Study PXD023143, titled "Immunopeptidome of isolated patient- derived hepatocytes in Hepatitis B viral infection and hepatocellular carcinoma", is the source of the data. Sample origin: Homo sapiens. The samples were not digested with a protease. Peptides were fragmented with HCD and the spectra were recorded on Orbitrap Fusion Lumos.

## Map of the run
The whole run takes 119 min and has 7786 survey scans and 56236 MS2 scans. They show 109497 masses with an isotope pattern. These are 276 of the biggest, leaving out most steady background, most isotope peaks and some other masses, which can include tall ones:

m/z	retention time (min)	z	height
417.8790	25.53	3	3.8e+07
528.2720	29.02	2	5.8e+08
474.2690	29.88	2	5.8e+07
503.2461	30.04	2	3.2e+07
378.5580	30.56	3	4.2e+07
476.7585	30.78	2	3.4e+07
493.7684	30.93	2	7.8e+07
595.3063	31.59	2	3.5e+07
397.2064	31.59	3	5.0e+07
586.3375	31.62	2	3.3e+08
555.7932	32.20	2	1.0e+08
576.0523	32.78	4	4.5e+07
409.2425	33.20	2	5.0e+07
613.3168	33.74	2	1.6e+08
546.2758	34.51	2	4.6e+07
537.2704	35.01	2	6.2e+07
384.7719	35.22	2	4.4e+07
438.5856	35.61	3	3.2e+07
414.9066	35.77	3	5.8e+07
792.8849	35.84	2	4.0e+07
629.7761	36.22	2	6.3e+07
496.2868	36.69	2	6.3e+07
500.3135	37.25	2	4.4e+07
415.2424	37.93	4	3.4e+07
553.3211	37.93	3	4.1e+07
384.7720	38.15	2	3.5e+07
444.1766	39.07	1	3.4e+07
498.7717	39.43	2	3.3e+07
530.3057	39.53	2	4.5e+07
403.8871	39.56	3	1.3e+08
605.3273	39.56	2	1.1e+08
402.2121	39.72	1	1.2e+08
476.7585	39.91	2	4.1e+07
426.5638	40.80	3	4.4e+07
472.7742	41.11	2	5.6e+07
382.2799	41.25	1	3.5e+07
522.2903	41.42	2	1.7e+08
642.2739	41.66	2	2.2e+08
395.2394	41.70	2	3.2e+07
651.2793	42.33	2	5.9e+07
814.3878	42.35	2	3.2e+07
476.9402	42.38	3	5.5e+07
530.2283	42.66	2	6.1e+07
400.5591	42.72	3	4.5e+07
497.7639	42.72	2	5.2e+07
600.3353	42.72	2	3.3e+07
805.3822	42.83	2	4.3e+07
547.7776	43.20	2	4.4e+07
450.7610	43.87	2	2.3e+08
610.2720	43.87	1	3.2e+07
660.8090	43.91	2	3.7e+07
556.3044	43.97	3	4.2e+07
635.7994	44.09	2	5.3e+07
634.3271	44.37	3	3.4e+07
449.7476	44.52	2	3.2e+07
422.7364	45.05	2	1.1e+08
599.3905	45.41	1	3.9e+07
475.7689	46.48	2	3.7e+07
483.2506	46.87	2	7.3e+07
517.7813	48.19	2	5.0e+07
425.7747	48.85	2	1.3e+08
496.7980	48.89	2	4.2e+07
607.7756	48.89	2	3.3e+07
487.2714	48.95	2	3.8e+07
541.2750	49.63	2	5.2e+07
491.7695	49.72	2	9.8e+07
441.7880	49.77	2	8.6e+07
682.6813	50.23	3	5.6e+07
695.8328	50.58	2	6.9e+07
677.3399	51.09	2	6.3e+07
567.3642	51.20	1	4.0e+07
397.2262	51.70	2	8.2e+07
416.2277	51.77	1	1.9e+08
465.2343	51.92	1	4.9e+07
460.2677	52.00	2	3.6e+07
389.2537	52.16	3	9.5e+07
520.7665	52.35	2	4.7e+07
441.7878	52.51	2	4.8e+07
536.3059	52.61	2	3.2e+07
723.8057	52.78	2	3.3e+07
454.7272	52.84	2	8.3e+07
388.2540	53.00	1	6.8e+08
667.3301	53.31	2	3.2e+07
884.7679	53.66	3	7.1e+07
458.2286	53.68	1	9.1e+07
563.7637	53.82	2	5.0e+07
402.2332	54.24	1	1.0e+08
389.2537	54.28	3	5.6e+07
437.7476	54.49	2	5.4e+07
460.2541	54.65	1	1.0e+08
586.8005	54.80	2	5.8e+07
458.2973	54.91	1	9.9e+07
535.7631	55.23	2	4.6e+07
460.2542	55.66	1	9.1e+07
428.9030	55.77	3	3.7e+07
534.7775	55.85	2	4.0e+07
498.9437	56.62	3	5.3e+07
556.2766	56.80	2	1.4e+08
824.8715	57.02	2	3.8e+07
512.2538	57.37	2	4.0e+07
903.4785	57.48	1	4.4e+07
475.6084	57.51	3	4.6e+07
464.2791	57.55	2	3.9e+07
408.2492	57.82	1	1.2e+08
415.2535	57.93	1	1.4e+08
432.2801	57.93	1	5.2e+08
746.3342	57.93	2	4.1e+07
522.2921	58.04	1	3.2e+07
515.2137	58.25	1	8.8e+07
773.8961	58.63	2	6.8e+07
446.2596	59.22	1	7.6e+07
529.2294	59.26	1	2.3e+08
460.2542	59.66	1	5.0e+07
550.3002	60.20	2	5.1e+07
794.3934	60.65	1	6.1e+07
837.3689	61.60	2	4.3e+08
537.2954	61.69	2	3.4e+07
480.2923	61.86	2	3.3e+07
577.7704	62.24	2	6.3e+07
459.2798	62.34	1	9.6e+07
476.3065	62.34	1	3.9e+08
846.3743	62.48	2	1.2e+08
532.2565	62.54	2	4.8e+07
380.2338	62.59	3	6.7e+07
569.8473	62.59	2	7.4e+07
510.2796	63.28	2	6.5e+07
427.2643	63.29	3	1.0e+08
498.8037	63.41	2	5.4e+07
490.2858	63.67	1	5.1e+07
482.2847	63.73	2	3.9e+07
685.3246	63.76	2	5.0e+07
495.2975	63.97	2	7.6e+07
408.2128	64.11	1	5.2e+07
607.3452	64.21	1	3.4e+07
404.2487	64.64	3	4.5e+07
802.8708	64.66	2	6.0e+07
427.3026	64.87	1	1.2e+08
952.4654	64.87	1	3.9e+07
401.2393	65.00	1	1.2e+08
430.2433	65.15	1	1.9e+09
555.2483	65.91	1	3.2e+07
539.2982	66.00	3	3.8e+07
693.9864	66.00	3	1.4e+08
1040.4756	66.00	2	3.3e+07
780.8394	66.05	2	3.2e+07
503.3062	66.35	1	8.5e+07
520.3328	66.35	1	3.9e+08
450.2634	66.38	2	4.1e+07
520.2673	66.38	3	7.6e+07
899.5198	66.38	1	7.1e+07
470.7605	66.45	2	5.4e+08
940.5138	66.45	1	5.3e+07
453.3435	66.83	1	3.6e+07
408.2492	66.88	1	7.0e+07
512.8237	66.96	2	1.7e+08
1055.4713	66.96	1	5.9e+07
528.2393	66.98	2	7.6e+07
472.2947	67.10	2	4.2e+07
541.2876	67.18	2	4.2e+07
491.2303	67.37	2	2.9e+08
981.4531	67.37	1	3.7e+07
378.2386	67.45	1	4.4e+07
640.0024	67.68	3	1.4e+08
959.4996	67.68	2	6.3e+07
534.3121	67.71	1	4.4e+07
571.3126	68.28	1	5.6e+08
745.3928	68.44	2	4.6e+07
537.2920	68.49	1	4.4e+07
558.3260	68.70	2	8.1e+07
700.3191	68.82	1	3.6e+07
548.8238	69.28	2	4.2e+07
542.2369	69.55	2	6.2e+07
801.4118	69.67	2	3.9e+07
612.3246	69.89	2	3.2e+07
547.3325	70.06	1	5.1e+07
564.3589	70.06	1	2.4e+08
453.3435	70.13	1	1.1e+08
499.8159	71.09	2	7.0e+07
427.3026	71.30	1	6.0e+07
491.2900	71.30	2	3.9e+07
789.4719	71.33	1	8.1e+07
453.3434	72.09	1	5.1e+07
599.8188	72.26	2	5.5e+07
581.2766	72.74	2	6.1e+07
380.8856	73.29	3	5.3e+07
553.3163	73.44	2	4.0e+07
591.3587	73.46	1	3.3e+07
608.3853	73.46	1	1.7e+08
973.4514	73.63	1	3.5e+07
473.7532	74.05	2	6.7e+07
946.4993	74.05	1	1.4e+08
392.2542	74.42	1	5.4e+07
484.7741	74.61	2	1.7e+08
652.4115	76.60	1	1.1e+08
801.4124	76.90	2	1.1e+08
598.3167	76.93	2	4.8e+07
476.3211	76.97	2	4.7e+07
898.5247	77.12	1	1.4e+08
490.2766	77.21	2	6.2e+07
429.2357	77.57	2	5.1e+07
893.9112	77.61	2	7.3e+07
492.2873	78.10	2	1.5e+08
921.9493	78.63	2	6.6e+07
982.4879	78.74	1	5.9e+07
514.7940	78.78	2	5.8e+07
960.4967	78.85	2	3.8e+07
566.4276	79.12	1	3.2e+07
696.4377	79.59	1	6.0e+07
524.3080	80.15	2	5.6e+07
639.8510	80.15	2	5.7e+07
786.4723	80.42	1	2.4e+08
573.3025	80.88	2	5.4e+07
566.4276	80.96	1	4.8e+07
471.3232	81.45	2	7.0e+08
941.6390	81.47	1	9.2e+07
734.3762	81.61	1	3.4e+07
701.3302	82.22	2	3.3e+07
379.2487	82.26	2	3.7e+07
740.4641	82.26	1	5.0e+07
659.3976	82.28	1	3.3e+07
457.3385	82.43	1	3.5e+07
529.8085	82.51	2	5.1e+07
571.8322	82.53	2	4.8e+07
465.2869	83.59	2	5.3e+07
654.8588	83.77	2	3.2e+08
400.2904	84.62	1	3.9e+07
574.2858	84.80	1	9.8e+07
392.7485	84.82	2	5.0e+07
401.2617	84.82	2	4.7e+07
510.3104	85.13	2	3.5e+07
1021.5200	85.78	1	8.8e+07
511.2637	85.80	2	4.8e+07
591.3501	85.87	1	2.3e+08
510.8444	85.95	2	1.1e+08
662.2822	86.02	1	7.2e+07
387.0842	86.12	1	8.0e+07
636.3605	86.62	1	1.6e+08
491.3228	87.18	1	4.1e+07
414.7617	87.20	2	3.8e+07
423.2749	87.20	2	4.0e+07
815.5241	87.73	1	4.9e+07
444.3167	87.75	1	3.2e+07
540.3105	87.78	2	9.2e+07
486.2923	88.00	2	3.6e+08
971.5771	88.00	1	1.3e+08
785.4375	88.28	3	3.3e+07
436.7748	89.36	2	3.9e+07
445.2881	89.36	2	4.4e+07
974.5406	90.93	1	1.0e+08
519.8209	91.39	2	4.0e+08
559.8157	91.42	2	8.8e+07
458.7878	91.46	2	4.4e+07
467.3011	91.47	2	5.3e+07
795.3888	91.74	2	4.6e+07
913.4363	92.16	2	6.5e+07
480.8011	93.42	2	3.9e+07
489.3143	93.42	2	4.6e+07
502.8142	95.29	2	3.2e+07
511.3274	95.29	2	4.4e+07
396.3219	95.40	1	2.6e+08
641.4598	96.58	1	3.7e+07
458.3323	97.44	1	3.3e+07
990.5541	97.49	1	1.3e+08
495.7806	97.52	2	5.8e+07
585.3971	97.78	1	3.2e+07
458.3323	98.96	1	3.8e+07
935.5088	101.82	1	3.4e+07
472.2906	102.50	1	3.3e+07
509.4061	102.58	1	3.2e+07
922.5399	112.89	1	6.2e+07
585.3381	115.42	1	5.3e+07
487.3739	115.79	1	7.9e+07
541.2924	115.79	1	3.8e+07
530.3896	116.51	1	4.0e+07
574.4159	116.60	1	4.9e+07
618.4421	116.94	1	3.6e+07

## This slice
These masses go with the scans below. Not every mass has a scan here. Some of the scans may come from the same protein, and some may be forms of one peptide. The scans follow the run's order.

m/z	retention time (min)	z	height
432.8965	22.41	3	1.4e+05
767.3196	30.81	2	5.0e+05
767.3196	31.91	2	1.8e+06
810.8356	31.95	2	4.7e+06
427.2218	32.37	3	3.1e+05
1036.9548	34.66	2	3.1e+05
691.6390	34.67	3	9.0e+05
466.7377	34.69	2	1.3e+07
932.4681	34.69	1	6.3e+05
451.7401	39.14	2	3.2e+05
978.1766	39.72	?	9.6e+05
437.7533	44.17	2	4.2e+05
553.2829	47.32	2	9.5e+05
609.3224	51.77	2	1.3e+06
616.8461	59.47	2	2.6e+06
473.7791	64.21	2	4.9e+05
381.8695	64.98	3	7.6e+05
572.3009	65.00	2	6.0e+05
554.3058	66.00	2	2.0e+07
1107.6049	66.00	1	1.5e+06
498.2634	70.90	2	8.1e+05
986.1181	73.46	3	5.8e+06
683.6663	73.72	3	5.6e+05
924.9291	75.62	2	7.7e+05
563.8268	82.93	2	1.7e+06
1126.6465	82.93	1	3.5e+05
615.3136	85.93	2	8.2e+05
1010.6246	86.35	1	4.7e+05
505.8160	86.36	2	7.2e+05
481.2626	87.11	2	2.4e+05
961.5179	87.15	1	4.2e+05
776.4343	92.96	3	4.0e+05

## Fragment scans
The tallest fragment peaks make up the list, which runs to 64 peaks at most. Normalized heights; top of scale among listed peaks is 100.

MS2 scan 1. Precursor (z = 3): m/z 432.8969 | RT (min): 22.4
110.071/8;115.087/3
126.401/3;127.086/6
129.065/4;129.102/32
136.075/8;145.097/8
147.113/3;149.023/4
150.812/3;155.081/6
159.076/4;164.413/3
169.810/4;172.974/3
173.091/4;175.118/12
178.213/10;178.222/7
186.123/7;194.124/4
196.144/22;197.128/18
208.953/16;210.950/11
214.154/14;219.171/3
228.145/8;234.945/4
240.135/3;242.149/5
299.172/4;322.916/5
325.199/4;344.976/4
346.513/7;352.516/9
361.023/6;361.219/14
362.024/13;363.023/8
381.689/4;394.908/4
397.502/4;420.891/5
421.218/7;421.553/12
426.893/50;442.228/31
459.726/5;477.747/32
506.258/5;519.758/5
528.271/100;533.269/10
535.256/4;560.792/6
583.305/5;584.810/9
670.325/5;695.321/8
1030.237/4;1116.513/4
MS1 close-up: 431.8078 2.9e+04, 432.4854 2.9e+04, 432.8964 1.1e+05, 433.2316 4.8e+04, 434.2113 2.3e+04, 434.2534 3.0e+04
Matches: {"QITAGRHGDSVR": "firm, 99%"}
Fragment ions: 110.071 imm H, 129.065 int. AG, 145.097 int. TA-CO, 155.081 int. TA-H2O, 173.091 int. TA, 175.118 y1, 214.154 a2, 242.149 b2, 352.516 y10^3+, 361.219 y3, 426.893 precursor-H2O^3+, 442.228 y8^2+, 459.726 b9-H2O^2+, 477.747 y9^2+, 519.758 y10-NH3^2+, 528.271 y10^2+, 533.269 y5, 584.810 y11^2+, 670.325 y6

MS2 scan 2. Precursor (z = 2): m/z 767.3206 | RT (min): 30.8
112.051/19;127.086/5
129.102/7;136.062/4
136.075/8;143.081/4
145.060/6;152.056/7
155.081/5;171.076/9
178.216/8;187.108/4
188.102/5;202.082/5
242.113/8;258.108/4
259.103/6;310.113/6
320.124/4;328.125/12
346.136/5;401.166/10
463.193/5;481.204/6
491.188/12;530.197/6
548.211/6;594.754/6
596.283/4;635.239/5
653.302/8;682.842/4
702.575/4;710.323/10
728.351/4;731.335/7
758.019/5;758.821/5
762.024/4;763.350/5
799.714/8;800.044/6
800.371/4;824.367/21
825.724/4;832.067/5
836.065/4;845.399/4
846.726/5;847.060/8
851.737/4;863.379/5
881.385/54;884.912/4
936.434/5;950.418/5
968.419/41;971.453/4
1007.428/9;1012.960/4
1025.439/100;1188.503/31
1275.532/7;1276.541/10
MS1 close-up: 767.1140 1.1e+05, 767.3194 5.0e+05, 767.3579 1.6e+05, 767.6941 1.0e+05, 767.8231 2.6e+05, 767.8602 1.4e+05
Matches: {"SGGGSYGSGGGGGGGRGSY": "firm, 99%"}
Fragment ions: 136.075 imm Y, 145.060 b2, 202.082 b3, 259.103 b4, 328.125 b5-H2O, 346.136 b5, 491.188 b6-H2O, 548.211 b7-H2O, 594.754 y14^2+, 596.283 y6, 635.239 b8-H2O, 653.302 y7, 710.323 y8, 824.367 y10, 863.379 y11-H2O, 881.385 y11, 950.418 y12-H2O, 968.419 y12, 1007.428 y13-H2O, 1025.439 y13, 1188.503 y14, 1275.532 y15, 1276.541 y15 M+1

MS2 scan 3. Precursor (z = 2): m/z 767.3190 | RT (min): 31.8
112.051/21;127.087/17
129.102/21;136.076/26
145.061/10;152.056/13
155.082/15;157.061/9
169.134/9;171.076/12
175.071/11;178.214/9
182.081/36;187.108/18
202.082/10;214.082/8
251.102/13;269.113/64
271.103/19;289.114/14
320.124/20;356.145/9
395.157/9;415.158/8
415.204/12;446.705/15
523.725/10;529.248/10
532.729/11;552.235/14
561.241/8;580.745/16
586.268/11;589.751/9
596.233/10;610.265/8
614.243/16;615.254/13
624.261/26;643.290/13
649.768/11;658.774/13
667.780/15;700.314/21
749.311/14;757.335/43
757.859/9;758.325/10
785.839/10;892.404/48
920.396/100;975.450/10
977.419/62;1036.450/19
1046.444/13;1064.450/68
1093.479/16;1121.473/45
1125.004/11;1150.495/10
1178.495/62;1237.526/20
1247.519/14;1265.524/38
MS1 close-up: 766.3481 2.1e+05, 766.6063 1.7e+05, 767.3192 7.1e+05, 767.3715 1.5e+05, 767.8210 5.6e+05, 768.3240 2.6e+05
Matches: {"GGGSRGGGGGGYGSGGSSY": "firm, 99%"}
Fragment ions: 136.076 imm Y, 145.061 int. GS, 157.061 int. SS-H2O, 175.071 int. SS, 182.081 y1, 202.082 int. GGS, 251.102 y2-H2O, 269.113 y2, 289.114 int. SGGS, 356.145 y3, 395.157 y4-H2O, 415.204 b5, 523.725 b14-H2O^2+, 529.248 b7, 532.729 b14^2+, 552.235 b15-H2O^2+, 561.241 b15^2+, 580.745 b16-H2O^2+, 586.268 b8, 589.751 b16^2+, 596.233 y7-H2O, 614.243 y7, 624.261 b17-H2O^2+, 643.290 b9, 667.780 b18-H2O^2+, 700.314 b10, 757.335 b11, 892.404 a12, 920.396 b12, 977.419 b13, 1036.450 a14, 1046.444 b14-H2O, 1064.450 b14, 1093.479 a15, 1121.473 b15, 1150.495 a16, 1178.495 b16, 1237.526 a17, 1247.519 b17-H2O, 1265.524 b17

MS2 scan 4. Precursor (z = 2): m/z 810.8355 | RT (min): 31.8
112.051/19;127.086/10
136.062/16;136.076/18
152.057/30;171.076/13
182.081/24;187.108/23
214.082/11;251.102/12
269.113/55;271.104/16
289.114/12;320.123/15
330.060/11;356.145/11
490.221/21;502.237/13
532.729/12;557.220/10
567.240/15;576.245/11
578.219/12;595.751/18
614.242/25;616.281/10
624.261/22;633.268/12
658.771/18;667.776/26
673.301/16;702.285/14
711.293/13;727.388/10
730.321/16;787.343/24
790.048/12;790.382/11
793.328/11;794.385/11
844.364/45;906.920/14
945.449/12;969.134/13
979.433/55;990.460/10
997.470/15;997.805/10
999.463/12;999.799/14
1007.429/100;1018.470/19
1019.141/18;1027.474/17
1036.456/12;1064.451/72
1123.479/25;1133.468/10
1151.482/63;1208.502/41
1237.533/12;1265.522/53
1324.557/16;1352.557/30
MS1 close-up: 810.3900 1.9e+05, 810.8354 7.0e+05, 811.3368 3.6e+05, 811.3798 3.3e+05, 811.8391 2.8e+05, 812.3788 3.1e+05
Relative to scan 3, the neutral mass is about 87.03 Da heavier. Recurring here: that scan's y1, y2, y3 and y7. Shifted by that mass: scan 3's b5 to 502.237 (b6 here), b7 to 616.281 (b8 here), b8 to 673.301 (b9 here), b9 to 730.321 (b10 here), b10 to 787.343 (b11 here).
Matches: {"SGGGSRGGGGGGYGSGGSSY": "firm, 99%"}
Fragment ions: 136.076 imm Y, 182.081 y1, 251.102 y2-H2O, 269.113 y2, 289.114 int. SGGS, 356.145 y3, 502.237 b6, 532.729 b14^2+, 557.220 y6, 567.240 b15-H2O^2+, 576.245 b15^2+, 595.751 b16-H2O^2+, 614.242 y7, 616.281 b8, 624.261 b17-H2O^2+, 633.268 b17^2+, 667.776 b18-H2O^2+, 673.301 b9, 711.293 b19-H2O^2+, 730.321 b10, 787.343 b11, 844.364 b12, 979.433 a13, 1007.429 b13, 1036.456 a14, 1064.451 b14, 1133.468 b15-H2O, 1151.482 b15, 1208.502 b16, 1237.533 a17, 1265.522 b17, 1324.557 a18, 1352.557 b18

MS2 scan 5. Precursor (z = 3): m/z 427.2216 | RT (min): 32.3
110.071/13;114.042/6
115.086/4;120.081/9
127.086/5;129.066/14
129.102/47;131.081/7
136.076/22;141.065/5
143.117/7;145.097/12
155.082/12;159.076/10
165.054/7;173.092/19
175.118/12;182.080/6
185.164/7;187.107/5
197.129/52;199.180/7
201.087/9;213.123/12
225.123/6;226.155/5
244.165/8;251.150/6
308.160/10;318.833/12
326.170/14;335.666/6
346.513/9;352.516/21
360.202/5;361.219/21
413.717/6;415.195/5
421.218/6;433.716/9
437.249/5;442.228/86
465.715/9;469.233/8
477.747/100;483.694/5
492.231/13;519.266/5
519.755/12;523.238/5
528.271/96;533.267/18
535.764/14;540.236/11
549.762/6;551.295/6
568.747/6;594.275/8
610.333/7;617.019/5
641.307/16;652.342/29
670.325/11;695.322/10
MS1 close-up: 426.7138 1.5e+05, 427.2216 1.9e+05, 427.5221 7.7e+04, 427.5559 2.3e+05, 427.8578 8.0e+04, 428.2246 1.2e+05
Against scan 1, the neutral mass is about 17.03 Da lighter. The peaks in common include that scan's y1, y3, y5, y6, y8^2+, y9^2+, y10^2+ and y10^3+. Moved by the same mass: scan 1's b2 to 225.123.
Matches: {"(-17.03)-QITAGRHGDSVR": "firm, 99%"}
Fragment ions: 110.071 imm H, 129.066 int. AG, 145.097 int. TA-CO, 155.082 int. TA-H2O, 173.092 int. TA, 175.118 y1, 187.107 int. SV, 197.129 a2, 225.123 b2, 308.160 b3-H2O, 318.833 y9^3+, 326.170 b3, 335.666 y6^2+, 352.516 y10^3+, 361.219 y3, 413.717 y7^2+, 421.218 precursor-H2O^3+, 433.716 y8-NH3^2+, 442.228 y8^2+, 469.233 y9-NH3^2+, 477.747 y9^2+, 519.266 y10-H2O^2+, 519.755 y10-NH3^2+, 528.271 y10^2+, 533.267 y5, 610.333 b6, 670.325 y6

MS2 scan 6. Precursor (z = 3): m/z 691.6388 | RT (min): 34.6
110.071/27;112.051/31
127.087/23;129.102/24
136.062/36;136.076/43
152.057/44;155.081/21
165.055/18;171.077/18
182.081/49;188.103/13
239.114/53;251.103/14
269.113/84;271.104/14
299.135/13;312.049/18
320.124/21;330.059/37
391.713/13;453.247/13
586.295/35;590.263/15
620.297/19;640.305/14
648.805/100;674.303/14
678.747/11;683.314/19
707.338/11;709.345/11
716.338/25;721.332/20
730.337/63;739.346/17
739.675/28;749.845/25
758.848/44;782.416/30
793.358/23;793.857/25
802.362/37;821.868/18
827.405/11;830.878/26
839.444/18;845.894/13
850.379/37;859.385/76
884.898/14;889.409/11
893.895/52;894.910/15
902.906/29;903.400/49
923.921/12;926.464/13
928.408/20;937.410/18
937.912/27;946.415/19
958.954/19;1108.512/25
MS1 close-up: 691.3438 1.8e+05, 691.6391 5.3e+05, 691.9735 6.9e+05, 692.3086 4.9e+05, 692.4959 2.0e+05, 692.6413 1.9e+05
Relative to scan 4, the neutral mass is about 452.24 Da heavier. Recurring here: that scan's y1 and y2. Moved by the same mass, divided by the ion's charge: that scan's b14^2+ to 758.848 (b18^2+ here), b15^2+ to 802.362 (b19^2+ here), b17^2+ to 859.385 (b21^2+ here).
Matches: {"HTTISGGGSRGGGGGGYGSGGSSY": "good, 90%"}
Fragment ions: 110.071 imm H, 136.076 imm Y, 182.081 y1, 239.114 b2, 251.103 y2-H2O, 269.113 y2, 453.247 b4, 620.297 b15^2+, 648.805 b16^2+, 721.332 b17-H2O^2+, 730.337 b17^2+, 749.845 b18-H2O^2+, 758.848 b18^2+, 793.358 b19-H2O^2+, 793.857 b19-NH3^2+, 802.362 b19^2+, 821.868 b20-H2O^2+, 830.878 b20^2+, 850.379 b21-H2O^2+, 859.385 b21^2+, 893.895 b22-H2O^2+, 902.906 b22^2+, 903.400 b22^2+ M+1, 937.410 b23-H2O^2+, 937.912 b23-NH3^2+, 946.415 b23^2+, 1108.512 b13-NH3

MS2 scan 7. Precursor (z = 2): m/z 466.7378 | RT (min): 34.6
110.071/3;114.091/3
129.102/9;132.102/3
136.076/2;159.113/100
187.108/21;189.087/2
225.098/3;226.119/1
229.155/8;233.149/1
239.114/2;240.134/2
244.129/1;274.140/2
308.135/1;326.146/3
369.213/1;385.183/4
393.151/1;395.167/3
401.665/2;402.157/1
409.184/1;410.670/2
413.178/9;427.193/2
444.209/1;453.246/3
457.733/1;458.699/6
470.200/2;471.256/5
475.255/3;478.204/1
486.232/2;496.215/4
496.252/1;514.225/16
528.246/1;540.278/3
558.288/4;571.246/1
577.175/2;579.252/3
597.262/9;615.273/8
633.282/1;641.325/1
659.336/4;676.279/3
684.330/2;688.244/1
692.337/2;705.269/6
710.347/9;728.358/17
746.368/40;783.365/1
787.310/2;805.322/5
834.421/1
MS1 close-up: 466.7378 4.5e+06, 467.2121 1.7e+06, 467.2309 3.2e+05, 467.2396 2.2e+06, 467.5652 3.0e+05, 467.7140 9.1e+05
Matches: {"SVSTSHTTI": "firm, 99%"}
Fragment ions: 110.071 imm H, 114.091 y1-H2O, 132.102 y1, 159.113 a2, 187.108 b2, 189.087 int. ST, 225.098 int. SH, 233.149 y2, 239.114 int. HT, 274.140 b3, 308.135 int. TSH-H2O, 326.146 int. TSH, 413.178 int. STSH, 427.193 int. TSHT, 444.209 b5-H2O, 453.246 y4-H2O, 457.733 precursor-H2O^2+, 471.256 y4, 540.278 y5-H2O, 558.288 y5, 641.325 y6-H2O, 659.336 y6, 728.358 y7-H2O, 746.368 y7, 783.365 b8-H2O

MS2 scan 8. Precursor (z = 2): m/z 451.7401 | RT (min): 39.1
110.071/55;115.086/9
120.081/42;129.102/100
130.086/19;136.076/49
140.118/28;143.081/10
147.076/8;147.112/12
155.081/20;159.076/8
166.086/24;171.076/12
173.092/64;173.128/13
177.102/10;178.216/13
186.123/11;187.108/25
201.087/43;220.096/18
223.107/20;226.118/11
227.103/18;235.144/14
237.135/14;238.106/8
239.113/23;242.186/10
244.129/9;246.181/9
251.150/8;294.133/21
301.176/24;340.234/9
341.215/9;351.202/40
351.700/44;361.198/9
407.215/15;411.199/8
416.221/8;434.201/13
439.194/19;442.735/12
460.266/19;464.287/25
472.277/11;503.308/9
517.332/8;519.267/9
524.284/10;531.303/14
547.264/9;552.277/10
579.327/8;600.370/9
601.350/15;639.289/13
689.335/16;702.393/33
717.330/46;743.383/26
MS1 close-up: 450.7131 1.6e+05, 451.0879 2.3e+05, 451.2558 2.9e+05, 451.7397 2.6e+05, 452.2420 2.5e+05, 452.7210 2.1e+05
Matches: {"AETHIKGF": "firm, 99%"}
Fragment ions: 110.071 imm H, 120.081 imm F, 166.086 y1, 173.092 a2, 186.123 int. KG, 201.087 b2, 223.107 y2, 239.113 int. TH, 242.186 int. IK, 251.150 int. HI, 301.176 y5^2+, 351.202 y3, 351.700 y6^2+, 407.215 y7-H2O^2+, 411.199 a4, 416.221 y7^2+, 439.194 b4, 442.735 precursor-H2O^2+, 464.287 y4, 524.284 a5, 552.277 b5, 601.350 y5, 702.393 y6

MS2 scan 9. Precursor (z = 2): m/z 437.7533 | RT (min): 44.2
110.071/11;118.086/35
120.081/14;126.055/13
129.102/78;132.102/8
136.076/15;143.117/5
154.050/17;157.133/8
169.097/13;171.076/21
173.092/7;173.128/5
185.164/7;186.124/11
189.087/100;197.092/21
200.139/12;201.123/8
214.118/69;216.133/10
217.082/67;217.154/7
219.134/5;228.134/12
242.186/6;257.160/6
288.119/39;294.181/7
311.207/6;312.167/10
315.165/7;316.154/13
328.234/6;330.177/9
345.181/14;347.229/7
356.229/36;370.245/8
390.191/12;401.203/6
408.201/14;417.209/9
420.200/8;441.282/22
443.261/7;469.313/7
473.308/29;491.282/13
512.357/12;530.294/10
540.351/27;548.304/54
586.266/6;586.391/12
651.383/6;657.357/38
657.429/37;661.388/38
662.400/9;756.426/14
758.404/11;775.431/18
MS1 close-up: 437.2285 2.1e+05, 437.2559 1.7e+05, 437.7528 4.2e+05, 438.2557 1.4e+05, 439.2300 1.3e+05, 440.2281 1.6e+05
Matches: {"VNLGGSKSI": "firm, 99%"}
Fragment ions: 132.102 y1, 186.124 a2, 197.092 b2-NH3, 201.123 y2-H2O, 214.118 b2, 219.134 y2, 228.134 int. LGG, 315.165 int. LGGS, 330.177 int. GGSK, 347.229 y3, 491.282 y5, 530.294 y6-H2O, 548.304 y6, 661.388 y7, 758.404 y8-NH3, 775.431 y8
Likely interfering peptide: SEAIKGAVV [z=2] - 118.086 y1, 217.082 b2, 217.154 y2, 288.119 b3, 401.203 b4, 473.308 y5, 586.391 y6, 657.357 b7, 657.429 y7, 756.426 b8

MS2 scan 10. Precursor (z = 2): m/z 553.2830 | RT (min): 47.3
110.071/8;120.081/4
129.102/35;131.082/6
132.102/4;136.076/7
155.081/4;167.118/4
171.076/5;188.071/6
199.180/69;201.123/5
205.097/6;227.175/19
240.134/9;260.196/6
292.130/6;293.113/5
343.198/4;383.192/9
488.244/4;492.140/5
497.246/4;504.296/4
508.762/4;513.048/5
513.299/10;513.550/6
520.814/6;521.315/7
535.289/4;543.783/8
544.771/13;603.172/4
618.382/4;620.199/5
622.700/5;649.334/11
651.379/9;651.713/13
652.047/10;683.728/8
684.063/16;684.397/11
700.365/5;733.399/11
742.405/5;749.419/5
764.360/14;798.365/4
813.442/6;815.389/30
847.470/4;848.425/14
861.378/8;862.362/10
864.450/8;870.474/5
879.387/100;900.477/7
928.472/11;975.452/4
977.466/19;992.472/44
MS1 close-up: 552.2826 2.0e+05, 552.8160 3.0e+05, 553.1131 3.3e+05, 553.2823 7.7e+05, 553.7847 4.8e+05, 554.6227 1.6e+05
Matches: {"ILDDNM(+15.99)QKL": "firm, 99%"}
Fragment ions: 132.102 y1, 199.180 a2, 227.175 b2, 260.196 y2, 492.140 int. DDNM(+15.99), 535.289 y4, 544.771 precursor-NH3^2+, 649.334 y5, 700.365 y6-CH4SO, 764.360 y6, 815.389 y7-CH4SO, 861.378 y7-H2O, 862.362 y7-NH3, 879.387 y7, 928.472 y8-CH4SO, 975.452 y8-NH3, 992.472 y8

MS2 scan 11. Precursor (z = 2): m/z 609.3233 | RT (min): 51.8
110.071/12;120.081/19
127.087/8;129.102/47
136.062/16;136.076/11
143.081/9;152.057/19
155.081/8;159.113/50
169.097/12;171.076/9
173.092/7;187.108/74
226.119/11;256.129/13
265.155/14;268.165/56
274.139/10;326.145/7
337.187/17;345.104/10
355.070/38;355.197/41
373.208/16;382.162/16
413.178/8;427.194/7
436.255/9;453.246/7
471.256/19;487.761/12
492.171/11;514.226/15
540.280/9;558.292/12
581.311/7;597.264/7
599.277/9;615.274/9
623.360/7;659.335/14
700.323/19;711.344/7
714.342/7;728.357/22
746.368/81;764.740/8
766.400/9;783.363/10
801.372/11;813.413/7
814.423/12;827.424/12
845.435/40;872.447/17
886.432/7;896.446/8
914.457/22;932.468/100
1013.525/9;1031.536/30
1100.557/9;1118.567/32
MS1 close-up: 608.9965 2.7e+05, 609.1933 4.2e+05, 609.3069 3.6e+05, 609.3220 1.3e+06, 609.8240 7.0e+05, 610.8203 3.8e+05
Against scan 7, the neutral mass is about 285.17 Da heavier. Recurring here: that scan's y4, y5, y6 and y7.
Matches: {"VSVSVSTSHTTI": "firm, 99%"}
Fragment ions: 110.071 imm H, 159.113 a2, 169.097 b2-H2O, 187.108 b2, 256.129 int. SVS-H2O, 268.165 b3-H2O, 274.139 int. SVS, 326.145 int. TSH, 355.197 b4-H2O, 373.208 b4, 413.178 int. STSH, 427.194 int. TSHT, 453.246 y4-H2O, 471.256 y4, 540.280 y5-H2O, 558.292 y5, 659.335 y6, 728.357 y7-H2O, 746.368 y7, 827.424 y8-H2O, 845.435 y8, 914.457 y9-H2O, 932.468 y9, 1013.525 y10-H2O, 1031.536 y10, 1100.557 y11-H2O, 1118.567 y11

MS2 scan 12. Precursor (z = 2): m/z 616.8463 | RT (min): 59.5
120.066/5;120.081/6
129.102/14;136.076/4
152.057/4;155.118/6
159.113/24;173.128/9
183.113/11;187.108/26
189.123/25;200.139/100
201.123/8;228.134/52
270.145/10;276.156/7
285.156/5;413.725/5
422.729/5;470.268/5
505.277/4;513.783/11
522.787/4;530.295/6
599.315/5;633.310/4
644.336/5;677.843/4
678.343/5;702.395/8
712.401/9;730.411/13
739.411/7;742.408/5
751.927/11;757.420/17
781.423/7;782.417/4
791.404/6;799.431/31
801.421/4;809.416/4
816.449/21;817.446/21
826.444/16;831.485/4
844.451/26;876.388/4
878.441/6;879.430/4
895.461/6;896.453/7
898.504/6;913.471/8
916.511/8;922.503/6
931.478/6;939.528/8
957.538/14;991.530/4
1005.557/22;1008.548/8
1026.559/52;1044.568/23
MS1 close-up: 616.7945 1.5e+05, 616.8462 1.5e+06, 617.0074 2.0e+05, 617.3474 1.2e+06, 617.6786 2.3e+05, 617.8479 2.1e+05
Matches: {"NLGGSKSISISVA": "firm, 99%"}
Fragment ions: 159.113 int. SV-CO, 173.128 int. SI-CO, 183.113 int. SI-H2O, 187.108 int. SV, 189.123 y2, 200.139 a2, 201.123 int. SI, 228.134 b2, 276.156 y3, 285.156 b3, 413.725 b9-H2O^2+, 422.729 b9^2+, 470.268 b10-H2O^2+, 513.783 b11-H2O^2+, 522.787 b11^2+, 644.336 b7, 739.411 b8-H2O, 757.420 b8, 826.444 b9-H2O, 844.451 b9, 939.528 b10-H2O, 957.538 b10, 1005.557 y11, 1026.559 b11-H2O, 1044.568 b11

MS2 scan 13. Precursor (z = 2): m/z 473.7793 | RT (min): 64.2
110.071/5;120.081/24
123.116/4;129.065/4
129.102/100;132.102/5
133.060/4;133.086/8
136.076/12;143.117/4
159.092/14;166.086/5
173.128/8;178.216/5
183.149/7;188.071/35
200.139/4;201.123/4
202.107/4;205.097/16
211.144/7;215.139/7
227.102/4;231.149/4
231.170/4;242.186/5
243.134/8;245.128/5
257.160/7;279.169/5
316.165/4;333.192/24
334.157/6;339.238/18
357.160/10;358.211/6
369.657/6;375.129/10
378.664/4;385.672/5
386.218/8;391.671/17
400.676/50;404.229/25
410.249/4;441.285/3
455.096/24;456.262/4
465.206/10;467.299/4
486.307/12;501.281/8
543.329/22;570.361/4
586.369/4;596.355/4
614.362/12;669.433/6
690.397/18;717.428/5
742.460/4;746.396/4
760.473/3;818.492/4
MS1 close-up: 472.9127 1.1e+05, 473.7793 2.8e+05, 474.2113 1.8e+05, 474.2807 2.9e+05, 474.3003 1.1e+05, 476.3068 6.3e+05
Matches: {"GAKFPIKW": "firm, 99%"}
Fragment ions: 120.081 imm F, 129.065 b2, 159.092 imm W, 205.097 y1, 257.160 b3, 316.165 y2-NH3, 333.192 y2, 339.238 int. PIK, 358.211 int. FPI, 386.218 b4-H2O, 404.229 b4, 486.307 int. KFPI, 501.281 b5, 543.329 y4, 586.369 a6, 596.355 b6-H2O, 614.362 b6, 690.397 y5, 742.460 b7, 818.492 y6

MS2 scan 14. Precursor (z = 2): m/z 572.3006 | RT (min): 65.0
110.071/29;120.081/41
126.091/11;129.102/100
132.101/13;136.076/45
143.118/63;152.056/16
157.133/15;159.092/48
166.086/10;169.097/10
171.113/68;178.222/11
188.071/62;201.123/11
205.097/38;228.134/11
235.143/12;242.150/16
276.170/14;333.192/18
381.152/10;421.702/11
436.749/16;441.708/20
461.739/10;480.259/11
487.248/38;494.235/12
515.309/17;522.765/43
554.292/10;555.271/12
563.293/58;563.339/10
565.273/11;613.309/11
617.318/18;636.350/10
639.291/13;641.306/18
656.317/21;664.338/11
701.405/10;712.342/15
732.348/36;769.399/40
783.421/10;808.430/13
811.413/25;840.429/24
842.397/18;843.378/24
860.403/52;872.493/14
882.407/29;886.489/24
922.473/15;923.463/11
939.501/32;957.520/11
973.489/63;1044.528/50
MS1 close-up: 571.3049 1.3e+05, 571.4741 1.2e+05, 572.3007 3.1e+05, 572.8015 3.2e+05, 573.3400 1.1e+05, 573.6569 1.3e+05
Matches: {"VALQDHFKW": "firm, 99%"}
Fragment ions: 110.071 imm H, 120.081 imm F, 143.118 a2, 159.092 imm W, 171.113 b2, 205.097 y1, 242.150 int. LQ, 276.170 int. FK, 333.192 y2, 381.152 int. QDH, 421.702 y6-H2O^2+, 461.739 b8-NH3^2+, 480.259 y3, 487.248 y7^2+, 494.235 int. LQDH, 522.765 y8^2+, 563.293 precursor-H2O^2+, 617.318 y4, 636.350 a6, 664.338 b6, 732.348 y5, 811.413 b7, 842.397 y6-H2O, 843.378 y6-NH3, 860.403 y6, 922.473 b8-NH3, 939.501 b8, 973.489 y7, 1044.528 y8

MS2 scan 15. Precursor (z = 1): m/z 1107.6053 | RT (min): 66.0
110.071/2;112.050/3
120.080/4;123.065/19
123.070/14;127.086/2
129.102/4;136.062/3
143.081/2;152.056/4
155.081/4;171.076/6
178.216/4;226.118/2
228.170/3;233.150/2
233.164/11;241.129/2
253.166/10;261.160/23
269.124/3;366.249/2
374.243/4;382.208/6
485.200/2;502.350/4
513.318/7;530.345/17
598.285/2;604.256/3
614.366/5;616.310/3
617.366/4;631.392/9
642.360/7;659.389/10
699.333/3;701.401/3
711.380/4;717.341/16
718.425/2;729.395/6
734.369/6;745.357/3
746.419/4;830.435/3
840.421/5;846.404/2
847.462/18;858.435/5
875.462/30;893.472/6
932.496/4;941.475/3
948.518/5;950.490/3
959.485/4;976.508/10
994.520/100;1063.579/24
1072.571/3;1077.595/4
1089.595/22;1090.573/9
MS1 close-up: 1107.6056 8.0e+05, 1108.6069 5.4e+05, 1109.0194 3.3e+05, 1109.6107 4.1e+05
Matches: {"FLIRESETL": "firm, 98%"}
Fragment ions: 120.080 imm F, 233.150 y2, 233.164 a2, 261.160 b2, 374.243 b3, 502.350 a4, 513.318 b4-NH3, 530.345 b4, 631.392 a5, 642.360 b5-NH3, 659.389 b5, 717.341 y6-NH3, 718.425 a6, 729.395 b6-NH3, 734.369 y6, 746.419 b6, 847.462 a7, 858.435 b7-NH3, 875.462 b7, 948.518 a8, 959.485 b8-NH3, 976.508 b8, 1089.595 precursor-H2O, 1090.573 precursor-NH3

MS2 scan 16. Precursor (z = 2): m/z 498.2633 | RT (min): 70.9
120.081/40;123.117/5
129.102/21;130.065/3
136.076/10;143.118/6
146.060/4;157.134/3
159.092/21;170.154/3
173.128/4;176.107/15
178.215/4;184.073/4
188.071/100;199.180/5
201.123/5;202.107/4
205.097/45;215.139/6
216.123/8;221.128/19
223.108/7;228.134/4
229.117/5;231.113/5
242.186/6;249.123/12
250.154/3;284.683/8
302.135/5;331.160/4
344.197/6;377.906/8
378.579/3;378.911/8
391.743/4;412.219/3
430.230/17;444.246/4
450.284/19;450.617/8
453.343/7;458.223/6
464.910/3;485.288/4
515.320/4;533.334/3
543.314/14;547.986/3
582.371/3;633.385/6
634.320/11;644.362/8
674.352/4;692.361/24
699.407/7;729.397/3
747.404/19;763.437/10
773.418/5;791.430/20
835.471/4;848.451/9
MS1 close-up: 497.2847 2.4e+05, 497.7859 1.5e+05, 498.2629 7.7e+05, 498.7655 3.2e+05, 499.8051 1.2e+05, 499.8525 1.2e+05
Matches: {"FTIKSDVW": "firm, 99%"}
Fragment ions: 120.081 imm F, 159.092 imm W, 205.097 y1, 221.128 a2, 231.113 b2-H2O, 249.123 b2, 302.135 int. SDV, 331.160 int. KSD, 344.197 b3-H2O, 430.230 int. KSDV, 444.246 int. IKSD, 634.320 y5, 674.352 b6-H2O, 692.361 b6, 729.397 y6-H2O, 747.404 y6, 763.437 a7, 773.418 b7-H2O, 791.430 b7, 848.451 y7

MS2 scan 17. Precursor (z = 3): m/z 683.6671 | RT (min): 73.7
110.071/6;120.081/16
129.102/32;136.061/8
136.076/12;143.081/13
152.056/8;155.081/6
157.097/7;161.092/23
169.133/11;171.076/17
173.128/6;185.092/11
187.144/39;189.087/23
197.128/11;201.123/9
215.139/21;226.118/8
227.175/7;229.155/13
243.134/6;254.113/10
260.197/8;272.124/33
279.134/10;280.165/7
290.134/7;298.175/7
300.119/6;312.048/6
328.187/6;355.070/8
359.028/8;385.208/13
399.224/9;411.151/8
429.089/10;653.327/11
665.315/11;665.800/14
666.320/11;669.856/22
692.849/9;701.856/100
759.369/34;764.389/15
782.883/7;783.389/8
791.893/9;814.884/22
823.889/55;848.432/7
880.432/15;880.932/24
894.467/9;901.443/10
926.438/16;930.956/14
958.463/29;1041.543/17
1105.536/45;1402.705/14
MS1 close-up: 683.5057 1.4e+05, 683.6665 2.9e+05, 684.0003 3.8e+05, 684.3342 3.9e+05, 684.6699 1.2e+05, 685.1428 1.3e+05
Matches: {"TSTIEDPSIFGHVEEM(+15.99)LK": "firm, 99%"}
Fragment ions: 110.071 imm H, 120.081 imm F, 129.102 y1-H2O, 157.097 int. PS-CO, 161.092 a2, 171.076 b2-H2O, 173.128 int. SI-CO, 185.092 int. PS, 187.144 int. TI-CO, 189.087 b2, 197.128 int. TI-H2O, 201.123 int. SI, 215.139 int. TI, 243.134 int. IE, 260.197 y2, 272.124 b3-H2O, 280.165 int. PSI-H2O, 290.134 b3, 298.175 int. PSI, 300.119 int. DPS, 385.208 b4-H2O, 653.327 y11^2+, 665.315 y5, 669.856 y12-CH4SO^2+, 701.856 y12^2+, 759.369 y13^2+, 764.389 y6, 791.893 y14-CH4SO^2+, 814.884 y14-H2O^2+, 823.889 y14^2+, 848.432 y15-CH4SO^2+, 880.432 y15^2+, 880.932 y15^2+ M+1, 894.467 y8-CH4SO, 901.443 y7, 926.438 b9-H2O, 930.956 y16^2+, 958.463 y8, 1105.536 y9, 1402.705 y12

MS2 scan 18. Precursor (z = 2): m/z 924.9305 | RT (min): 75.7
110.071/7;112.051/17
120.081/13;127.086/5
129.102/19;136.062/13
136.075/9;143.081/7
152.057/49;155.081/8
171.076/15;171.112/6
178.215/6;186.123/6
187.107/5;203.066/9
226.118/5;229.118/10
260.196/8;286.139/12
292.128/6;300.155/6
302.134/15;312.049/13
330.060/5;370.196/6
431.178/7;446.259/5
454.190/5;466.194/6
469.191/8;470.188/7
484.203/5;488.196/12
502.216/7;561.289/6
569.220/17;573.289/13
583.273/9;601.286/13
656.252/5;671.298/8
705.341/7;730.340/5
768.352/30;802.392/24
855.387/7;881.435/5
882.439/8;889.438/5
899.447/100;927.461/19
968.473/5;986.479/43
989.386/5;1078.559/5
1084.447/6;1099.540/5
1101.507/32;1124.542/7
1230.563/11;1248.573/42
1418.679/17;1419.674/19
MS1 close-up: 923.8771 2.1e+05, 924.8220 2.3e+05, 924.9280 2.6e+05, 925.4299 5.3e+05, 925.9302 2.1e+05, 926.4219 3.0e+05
Matches: {"SDVEGLFDSPPGSDDAKL": "firm, 99%"}
Fragment ions: 120.081 imm F, 127.086 int. PG-CO, 155.081 int. PG, 171.112 int. GL, 203.066 b2, 229.118 int. VE, 260.196 y2, 286.139 int. VEG, 300.155 int. EGL, 302.134 b3, 431.178 b4, 446.259 y4, 454.190 int. PPGSD, 470.188 b5-H2O, 488.196 b5, 561.289 y5, 569.220 int. PPGSDD, 573.289 a6, 583.273 b6-H2O, 601.286 b6, 705.341 y7, 730.340 b7-H2O, 802.392 y8, 881.435 y9-H2O, 899.447 y9, 968.473 y10-H2O, 986.479 y10, 1101.507 y11, 1230.563 y12-H2O, 1248.573 y12, 1418.679 y14, 1419.674 y14 M+1

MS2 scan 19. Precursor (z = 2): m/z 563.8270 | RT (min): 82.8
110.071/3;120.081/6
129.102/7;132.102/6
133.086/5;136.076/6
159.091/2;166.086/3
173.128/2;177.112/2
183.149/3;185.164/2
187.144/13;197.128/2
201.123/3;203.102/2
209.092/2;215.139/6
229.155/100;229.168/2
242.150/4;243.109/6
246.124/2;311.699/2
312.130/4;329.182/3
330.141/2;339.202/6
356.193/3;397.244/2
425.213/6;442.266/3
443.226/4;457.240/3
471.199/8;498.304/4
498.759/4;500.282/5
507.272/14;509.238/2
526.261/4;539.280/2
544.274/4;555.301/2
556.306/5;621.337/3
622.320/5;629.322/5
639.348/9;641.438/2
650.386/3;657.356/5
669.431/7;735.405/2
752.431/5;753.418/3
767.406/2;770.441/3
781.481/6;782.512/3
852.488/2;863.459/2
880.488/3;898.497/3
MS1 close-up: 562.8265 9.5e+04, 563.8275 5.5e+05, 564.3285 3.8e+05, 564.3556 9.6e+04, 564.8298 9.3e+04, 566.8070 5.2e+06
Matches: {"TINQSLLQPL": "firm, 99%"}
Fragment ions: 132.102 y1, 173.128 int. SL-CO, 187.144 a2, 197.128 b2-H2O, 201.123 int. SL, 215.139 b2, 229.155 y2, 242.150 int. LQ, 243.109 int. NQ, 312.130 int. NQS-H2O, 329.182 b3, 330.141 int. NQS, 339.202 y3-H2O, 356.193 int. INQ, 442.266 int. QSLL, 443.226 int. INQS, 457.240 b4, 526.261 b5-H2O, 544.274 b5, 639.348 b6-H2O, 657.356 b6, 752.431 b7-H2O, 753.418 b7-NH3, 770.441 b7, 880.488 b8-H2O, 898.497 b8

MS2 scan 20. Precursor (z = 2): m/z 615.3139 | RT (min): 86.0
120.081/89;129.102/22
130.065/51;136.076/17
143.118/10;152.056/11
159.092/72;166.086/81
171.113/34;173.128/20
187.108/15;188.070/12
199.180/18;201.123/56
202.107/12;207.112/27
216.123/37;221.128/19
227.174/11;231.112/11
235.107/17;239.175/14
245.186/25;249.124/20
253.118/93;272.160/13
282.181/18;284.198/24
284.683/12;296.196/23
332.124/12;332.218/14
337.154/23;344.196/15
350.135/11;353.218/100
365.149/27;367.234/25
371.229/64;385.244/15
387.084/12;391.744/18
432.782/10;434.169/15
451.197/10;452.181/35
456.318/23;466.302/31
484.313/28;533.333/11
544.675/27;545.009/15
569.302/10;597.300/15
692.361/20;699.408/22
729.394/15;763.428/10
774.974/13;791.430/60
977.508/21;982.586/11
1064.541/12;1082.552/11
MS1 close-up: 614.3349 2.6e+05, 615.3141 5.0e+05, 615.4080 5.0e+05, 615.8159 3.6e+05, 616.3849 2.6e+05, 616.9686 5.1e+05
Against scan 16, the neutral mass is about 234.10 Da heavier. Recurring here: that scan's b2, b6 and b7. Moved by the same mass: that scan's y7 to 1082.552 (y9 here).
Matches: {"FTIKSDVWSF": "firm, 99%"}
Fragment ions: 120.081 imm F, 159.092 imm W, 166.086 y1, 221.128 a2, 231.112 b2-H2O, 235.107 y2-H2O, 249.124 b2, 253.118 y2, 344.196 b3-H2O, 692.361 b6, 791.430 b7, 977.508 b8, 1064.541 b9, 1082.552 y9

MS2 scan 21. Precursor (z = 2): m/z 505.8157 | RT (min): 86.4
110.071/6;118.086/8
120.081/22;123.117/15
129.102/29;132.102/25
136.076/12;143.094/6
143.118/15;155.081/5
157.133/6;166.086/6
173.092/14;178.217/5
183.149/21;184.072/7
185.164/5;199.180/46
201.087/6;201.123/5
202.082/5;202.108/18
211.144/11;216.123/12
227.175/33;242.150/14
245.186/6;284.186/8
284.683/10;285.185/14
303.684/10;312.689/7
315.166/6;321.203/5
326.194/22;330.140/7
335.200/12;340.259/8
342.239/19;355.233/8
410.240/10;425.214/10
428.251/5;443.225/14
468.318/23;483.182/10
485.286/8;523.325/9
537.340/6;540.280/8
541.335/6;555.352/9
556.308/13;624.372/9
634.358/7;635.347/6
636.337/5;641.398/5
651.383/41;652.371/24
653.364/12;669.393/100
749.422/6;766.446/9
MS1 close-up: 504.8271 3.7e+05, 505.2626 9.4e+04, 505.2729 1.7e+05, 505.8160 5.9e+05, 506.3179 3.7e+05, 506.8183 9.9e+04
Matches: {"IILQSNPLL": "firm, 99%"}
Fragment ions: 132.102 y1, 183.149 int. PL-CO, 184.072 int. SN-H2O, 199.180 a2, 202.082 int. SN, 211.144 int. PL, 227.175 b2, 242.150 int. LQ, 245.186 y2, 330.140 int. QSN, 340.259 b3, 342.239 y3, 355.233 int. ILQ, 443.225 int. LQSN, 468.318 b4, 537.340 b5-H2O, 555.352 b5, 641.398 a6, 651.383 b6-H2O, 652.371 b6-NH3, 653.364 y6-H2O, 669.393 b6, 749.422 b7-NH3, 766.446 b7

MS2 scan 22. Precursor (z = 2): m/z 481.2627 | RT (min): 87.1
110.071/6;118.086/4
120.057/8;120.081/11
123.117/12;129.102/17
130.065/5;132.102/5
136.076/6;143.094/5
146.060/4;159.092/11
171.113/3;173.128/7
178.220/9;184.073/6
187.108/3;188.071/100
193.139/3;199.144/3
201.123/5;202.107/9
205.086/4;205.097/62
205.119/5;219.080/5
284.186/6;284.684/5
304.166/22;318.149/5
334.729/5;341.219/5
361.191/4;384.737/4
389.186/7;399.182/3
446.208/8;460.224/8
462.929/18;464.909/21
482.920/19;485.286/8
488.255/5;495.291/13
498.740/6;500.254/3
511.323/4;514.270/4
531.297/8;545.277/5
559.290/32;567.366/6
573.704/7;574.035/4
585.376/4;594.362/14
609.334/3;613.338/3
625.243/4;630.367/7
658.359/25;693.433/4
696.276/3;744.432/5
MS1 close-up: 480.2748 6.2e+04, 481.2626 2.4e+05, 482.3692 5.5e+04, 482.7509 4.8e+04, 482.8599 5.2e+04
Matches: {"VAM(+15.99)AGLVVW": "firm, 99%"}
Fragment ions: 159.092 imm W, 171.113 b2, 205.097 y1, 304.166 y2, 318.149 b3, 341.219 int. AGLV, 361.191 a4, 389.186 b4, 446.208 b5, 495.291 b6-CH4SO, 531.297 a6, 559.290 b6, 594.362 b7-CH4SO, 630.367 a7, 658.359 b7, 693.433 b8-CH4SO

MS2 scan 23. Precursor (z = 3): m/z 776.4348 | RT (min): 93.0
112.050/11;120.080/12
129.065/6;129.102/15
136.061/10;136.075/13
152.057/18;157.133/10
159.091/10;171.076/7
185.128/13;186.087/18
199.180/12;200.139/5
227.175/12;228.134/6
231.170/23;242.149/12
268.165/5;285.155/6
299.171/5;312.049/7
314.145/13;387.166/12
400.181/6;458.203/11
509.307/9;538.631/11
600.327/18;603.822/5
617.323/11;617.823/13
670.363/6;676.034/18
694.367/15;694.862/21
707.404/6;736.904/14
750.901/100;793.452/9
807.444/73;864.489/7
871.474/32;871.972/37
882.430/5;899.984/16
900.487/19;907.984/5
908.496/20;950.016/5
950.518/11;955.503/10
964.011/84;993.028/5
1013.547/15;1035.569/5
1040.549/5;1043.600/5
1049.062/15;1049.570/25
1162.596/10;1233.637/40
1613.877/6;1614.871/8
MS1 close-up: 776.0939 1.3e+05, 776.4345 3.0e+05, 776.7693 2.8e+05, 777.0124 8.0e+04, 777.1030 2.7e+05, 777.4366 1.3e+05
Matches: {"(+42.01)-ASWAKGRSYLAPGLLQGQVAIV": "firm, 99%"}
Fragment ions: 136.075 imm Y, 157.133 int. LA-CO, 159.091 imm W, 185.128 int. LA, 186.087 int. QG, 199.180 int. LL-CO, 200.139 int. AK, 227.175 int. LL, 228.134 int. QV, 231.170 y2, 242.149 int. LQ, 268.165 int. PGL, 285.155 int. GQV, 299.171 int. LQG, 314.145 int. QGQ, 387.166 b3, 458.203 b4, 509.307 int. PGLLQ, 617.323 b11^2+, 617.823 b11^2+ M+1, 750.901 b14^2+, 807.444 b15^2+, 871.474 b16^2+, 871.972 b16^2+ M+1, 899.984 b17^2+, 900.487 b17^2+ M+1, 955.503 b18-NH3^2+, 964.011 b18^2+, 1013.547 b19^2+, 1040.549 b20-NH3^2+, 1049.062 b20^2+, 1049.570 b20^2+ M+1, 1162.596 b10, 1233.637 b11, 1613.877 b15, 1614.871 b15 M+1

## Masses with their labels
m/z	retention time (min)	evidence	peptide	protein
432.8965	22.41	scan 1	QITAGRHGDSVR	KRT1 (or a close relative), a contaminant
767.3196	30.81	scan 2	SGGGSYGSGGGGGGGRGSY	KRT1 (or a close relative), a contaminant
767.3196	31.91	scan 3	GGGSRGGGGGGYGSGGSSY	KRT1 (or a close relative), a contaminant
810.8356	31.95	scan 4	SGGGSRGGGGGGYGSGGSSY	KRT1 (or a close relative), a contaminant
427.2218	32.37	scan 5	(-17.03)-QITAGRHGDSVR	KRT1 (or a close relative), a contaminant
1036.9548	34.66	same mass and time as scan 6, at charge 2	HTTISGGGSRGGGGGGYGSGGSSY	KRT1 (or a close relative), a contaminant
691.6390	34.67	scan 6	HTTISGGGSRGGGGGGYGSGGSSY	KRT1 (or a close relative), a contaminant
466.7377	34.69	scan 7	SVSTSHTTI	KRT1 (or a close relative), a contaminant
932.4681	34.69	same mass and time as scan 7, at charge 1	SVSTSHTTI	KRT1 (or a close relative), a contaminant
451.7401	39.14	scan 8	AETHIKGF	LRPPRC
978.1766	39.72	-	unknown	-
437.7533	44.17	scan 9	VNLGGSKSI	KRT1 (or a close relative), a contaminant
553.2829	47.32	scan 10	ILDDNM(+15.99)QKL	ACSS3
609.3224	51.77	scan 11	VSVSVSTSHTTI	KRT1 (or a close relative), a contaminant
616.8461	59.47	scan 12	NLGGSKSISISVA	KRT1 (or a close relative), a contaminant
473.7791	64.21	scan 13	GAKFPIKW	LYN (or a close relative)
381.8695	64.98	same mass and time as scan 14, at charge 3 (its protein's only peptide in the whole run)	VALQDHFKW	NECAP2 (rests on one peptide)
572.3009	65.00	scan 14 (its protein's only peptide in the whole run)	VALQDHFKW	NECAP2 (rests on one peptide)
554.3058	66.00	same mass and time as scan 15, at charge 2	FLIRESETL	LYN
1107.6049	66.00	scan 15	FLIRESETL	LYN
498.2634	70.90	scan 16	FTIKSDVW	LYN (or a close relative)
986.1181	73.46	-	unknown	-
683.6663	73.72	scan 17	TSTIEDPSIFGHVEEM(+15.99)LK	ACSS3
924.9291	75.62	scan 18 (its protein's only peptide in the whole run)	SDVEGLFDSPPGSDDAKL	ALDH18A1 (rests on one peptide)
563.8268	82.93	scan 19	TINQSLLQPL	KRT1 (or a close relative), a contaminant
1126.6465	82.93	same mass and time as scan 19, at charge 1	TINQSLLQPL	KRT1 (or a close relative), a contaminant
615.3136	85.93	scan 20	FTIKSDVWSF	LYN (or a close relative)
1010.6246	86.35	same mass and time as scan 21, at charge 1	IILQSNPLL	MYO1F (or a close relative)
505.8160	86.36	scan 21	IILQSNPLL	MYO1F (or a close relative)
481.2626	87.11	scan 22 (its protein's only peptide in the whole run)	VAM(+15.99)AGLVVW	RAMP3 (rests on one peptide)
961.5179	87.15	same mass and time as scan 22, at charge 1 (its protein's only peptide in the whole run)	VAM(+15.99)AGLVVW	RAMP3 (rests on one peptide)
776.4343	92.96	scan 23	(+42.01)-ASWAKGRSYLAPGLLQGQVAIV	PECR

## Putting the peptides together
- Scans 1, 2, 3, 4, 5, 6, 7, 9, 11, 12 and 19: 10 peptides of Keratin, type II cytoskeletal 1 (KRT1, P04264), a common contaminant. These scans cover residues 68-81, 156-165, 381-392, 501-532 and 534-552 of its 644 residues. 1 of the peptides could also come from a close relative.
- Scans 10 and 17: 2 peptides of Acyl-CoA synthetase short-chain family member 3, mitochondrial (ACSS3, Q9H6R3). These scans cover residues 486-494 and 667-684 of its 686 residues.
- Scans 13, 15, 16 and 20: 4 peptides of Tyrosine-protein kinase Lyn (LYN, P07948). These scans cover residues 153-161, 402-409 and 420-429 of its 512 residues. 3 of the peptides could also come from a close relative.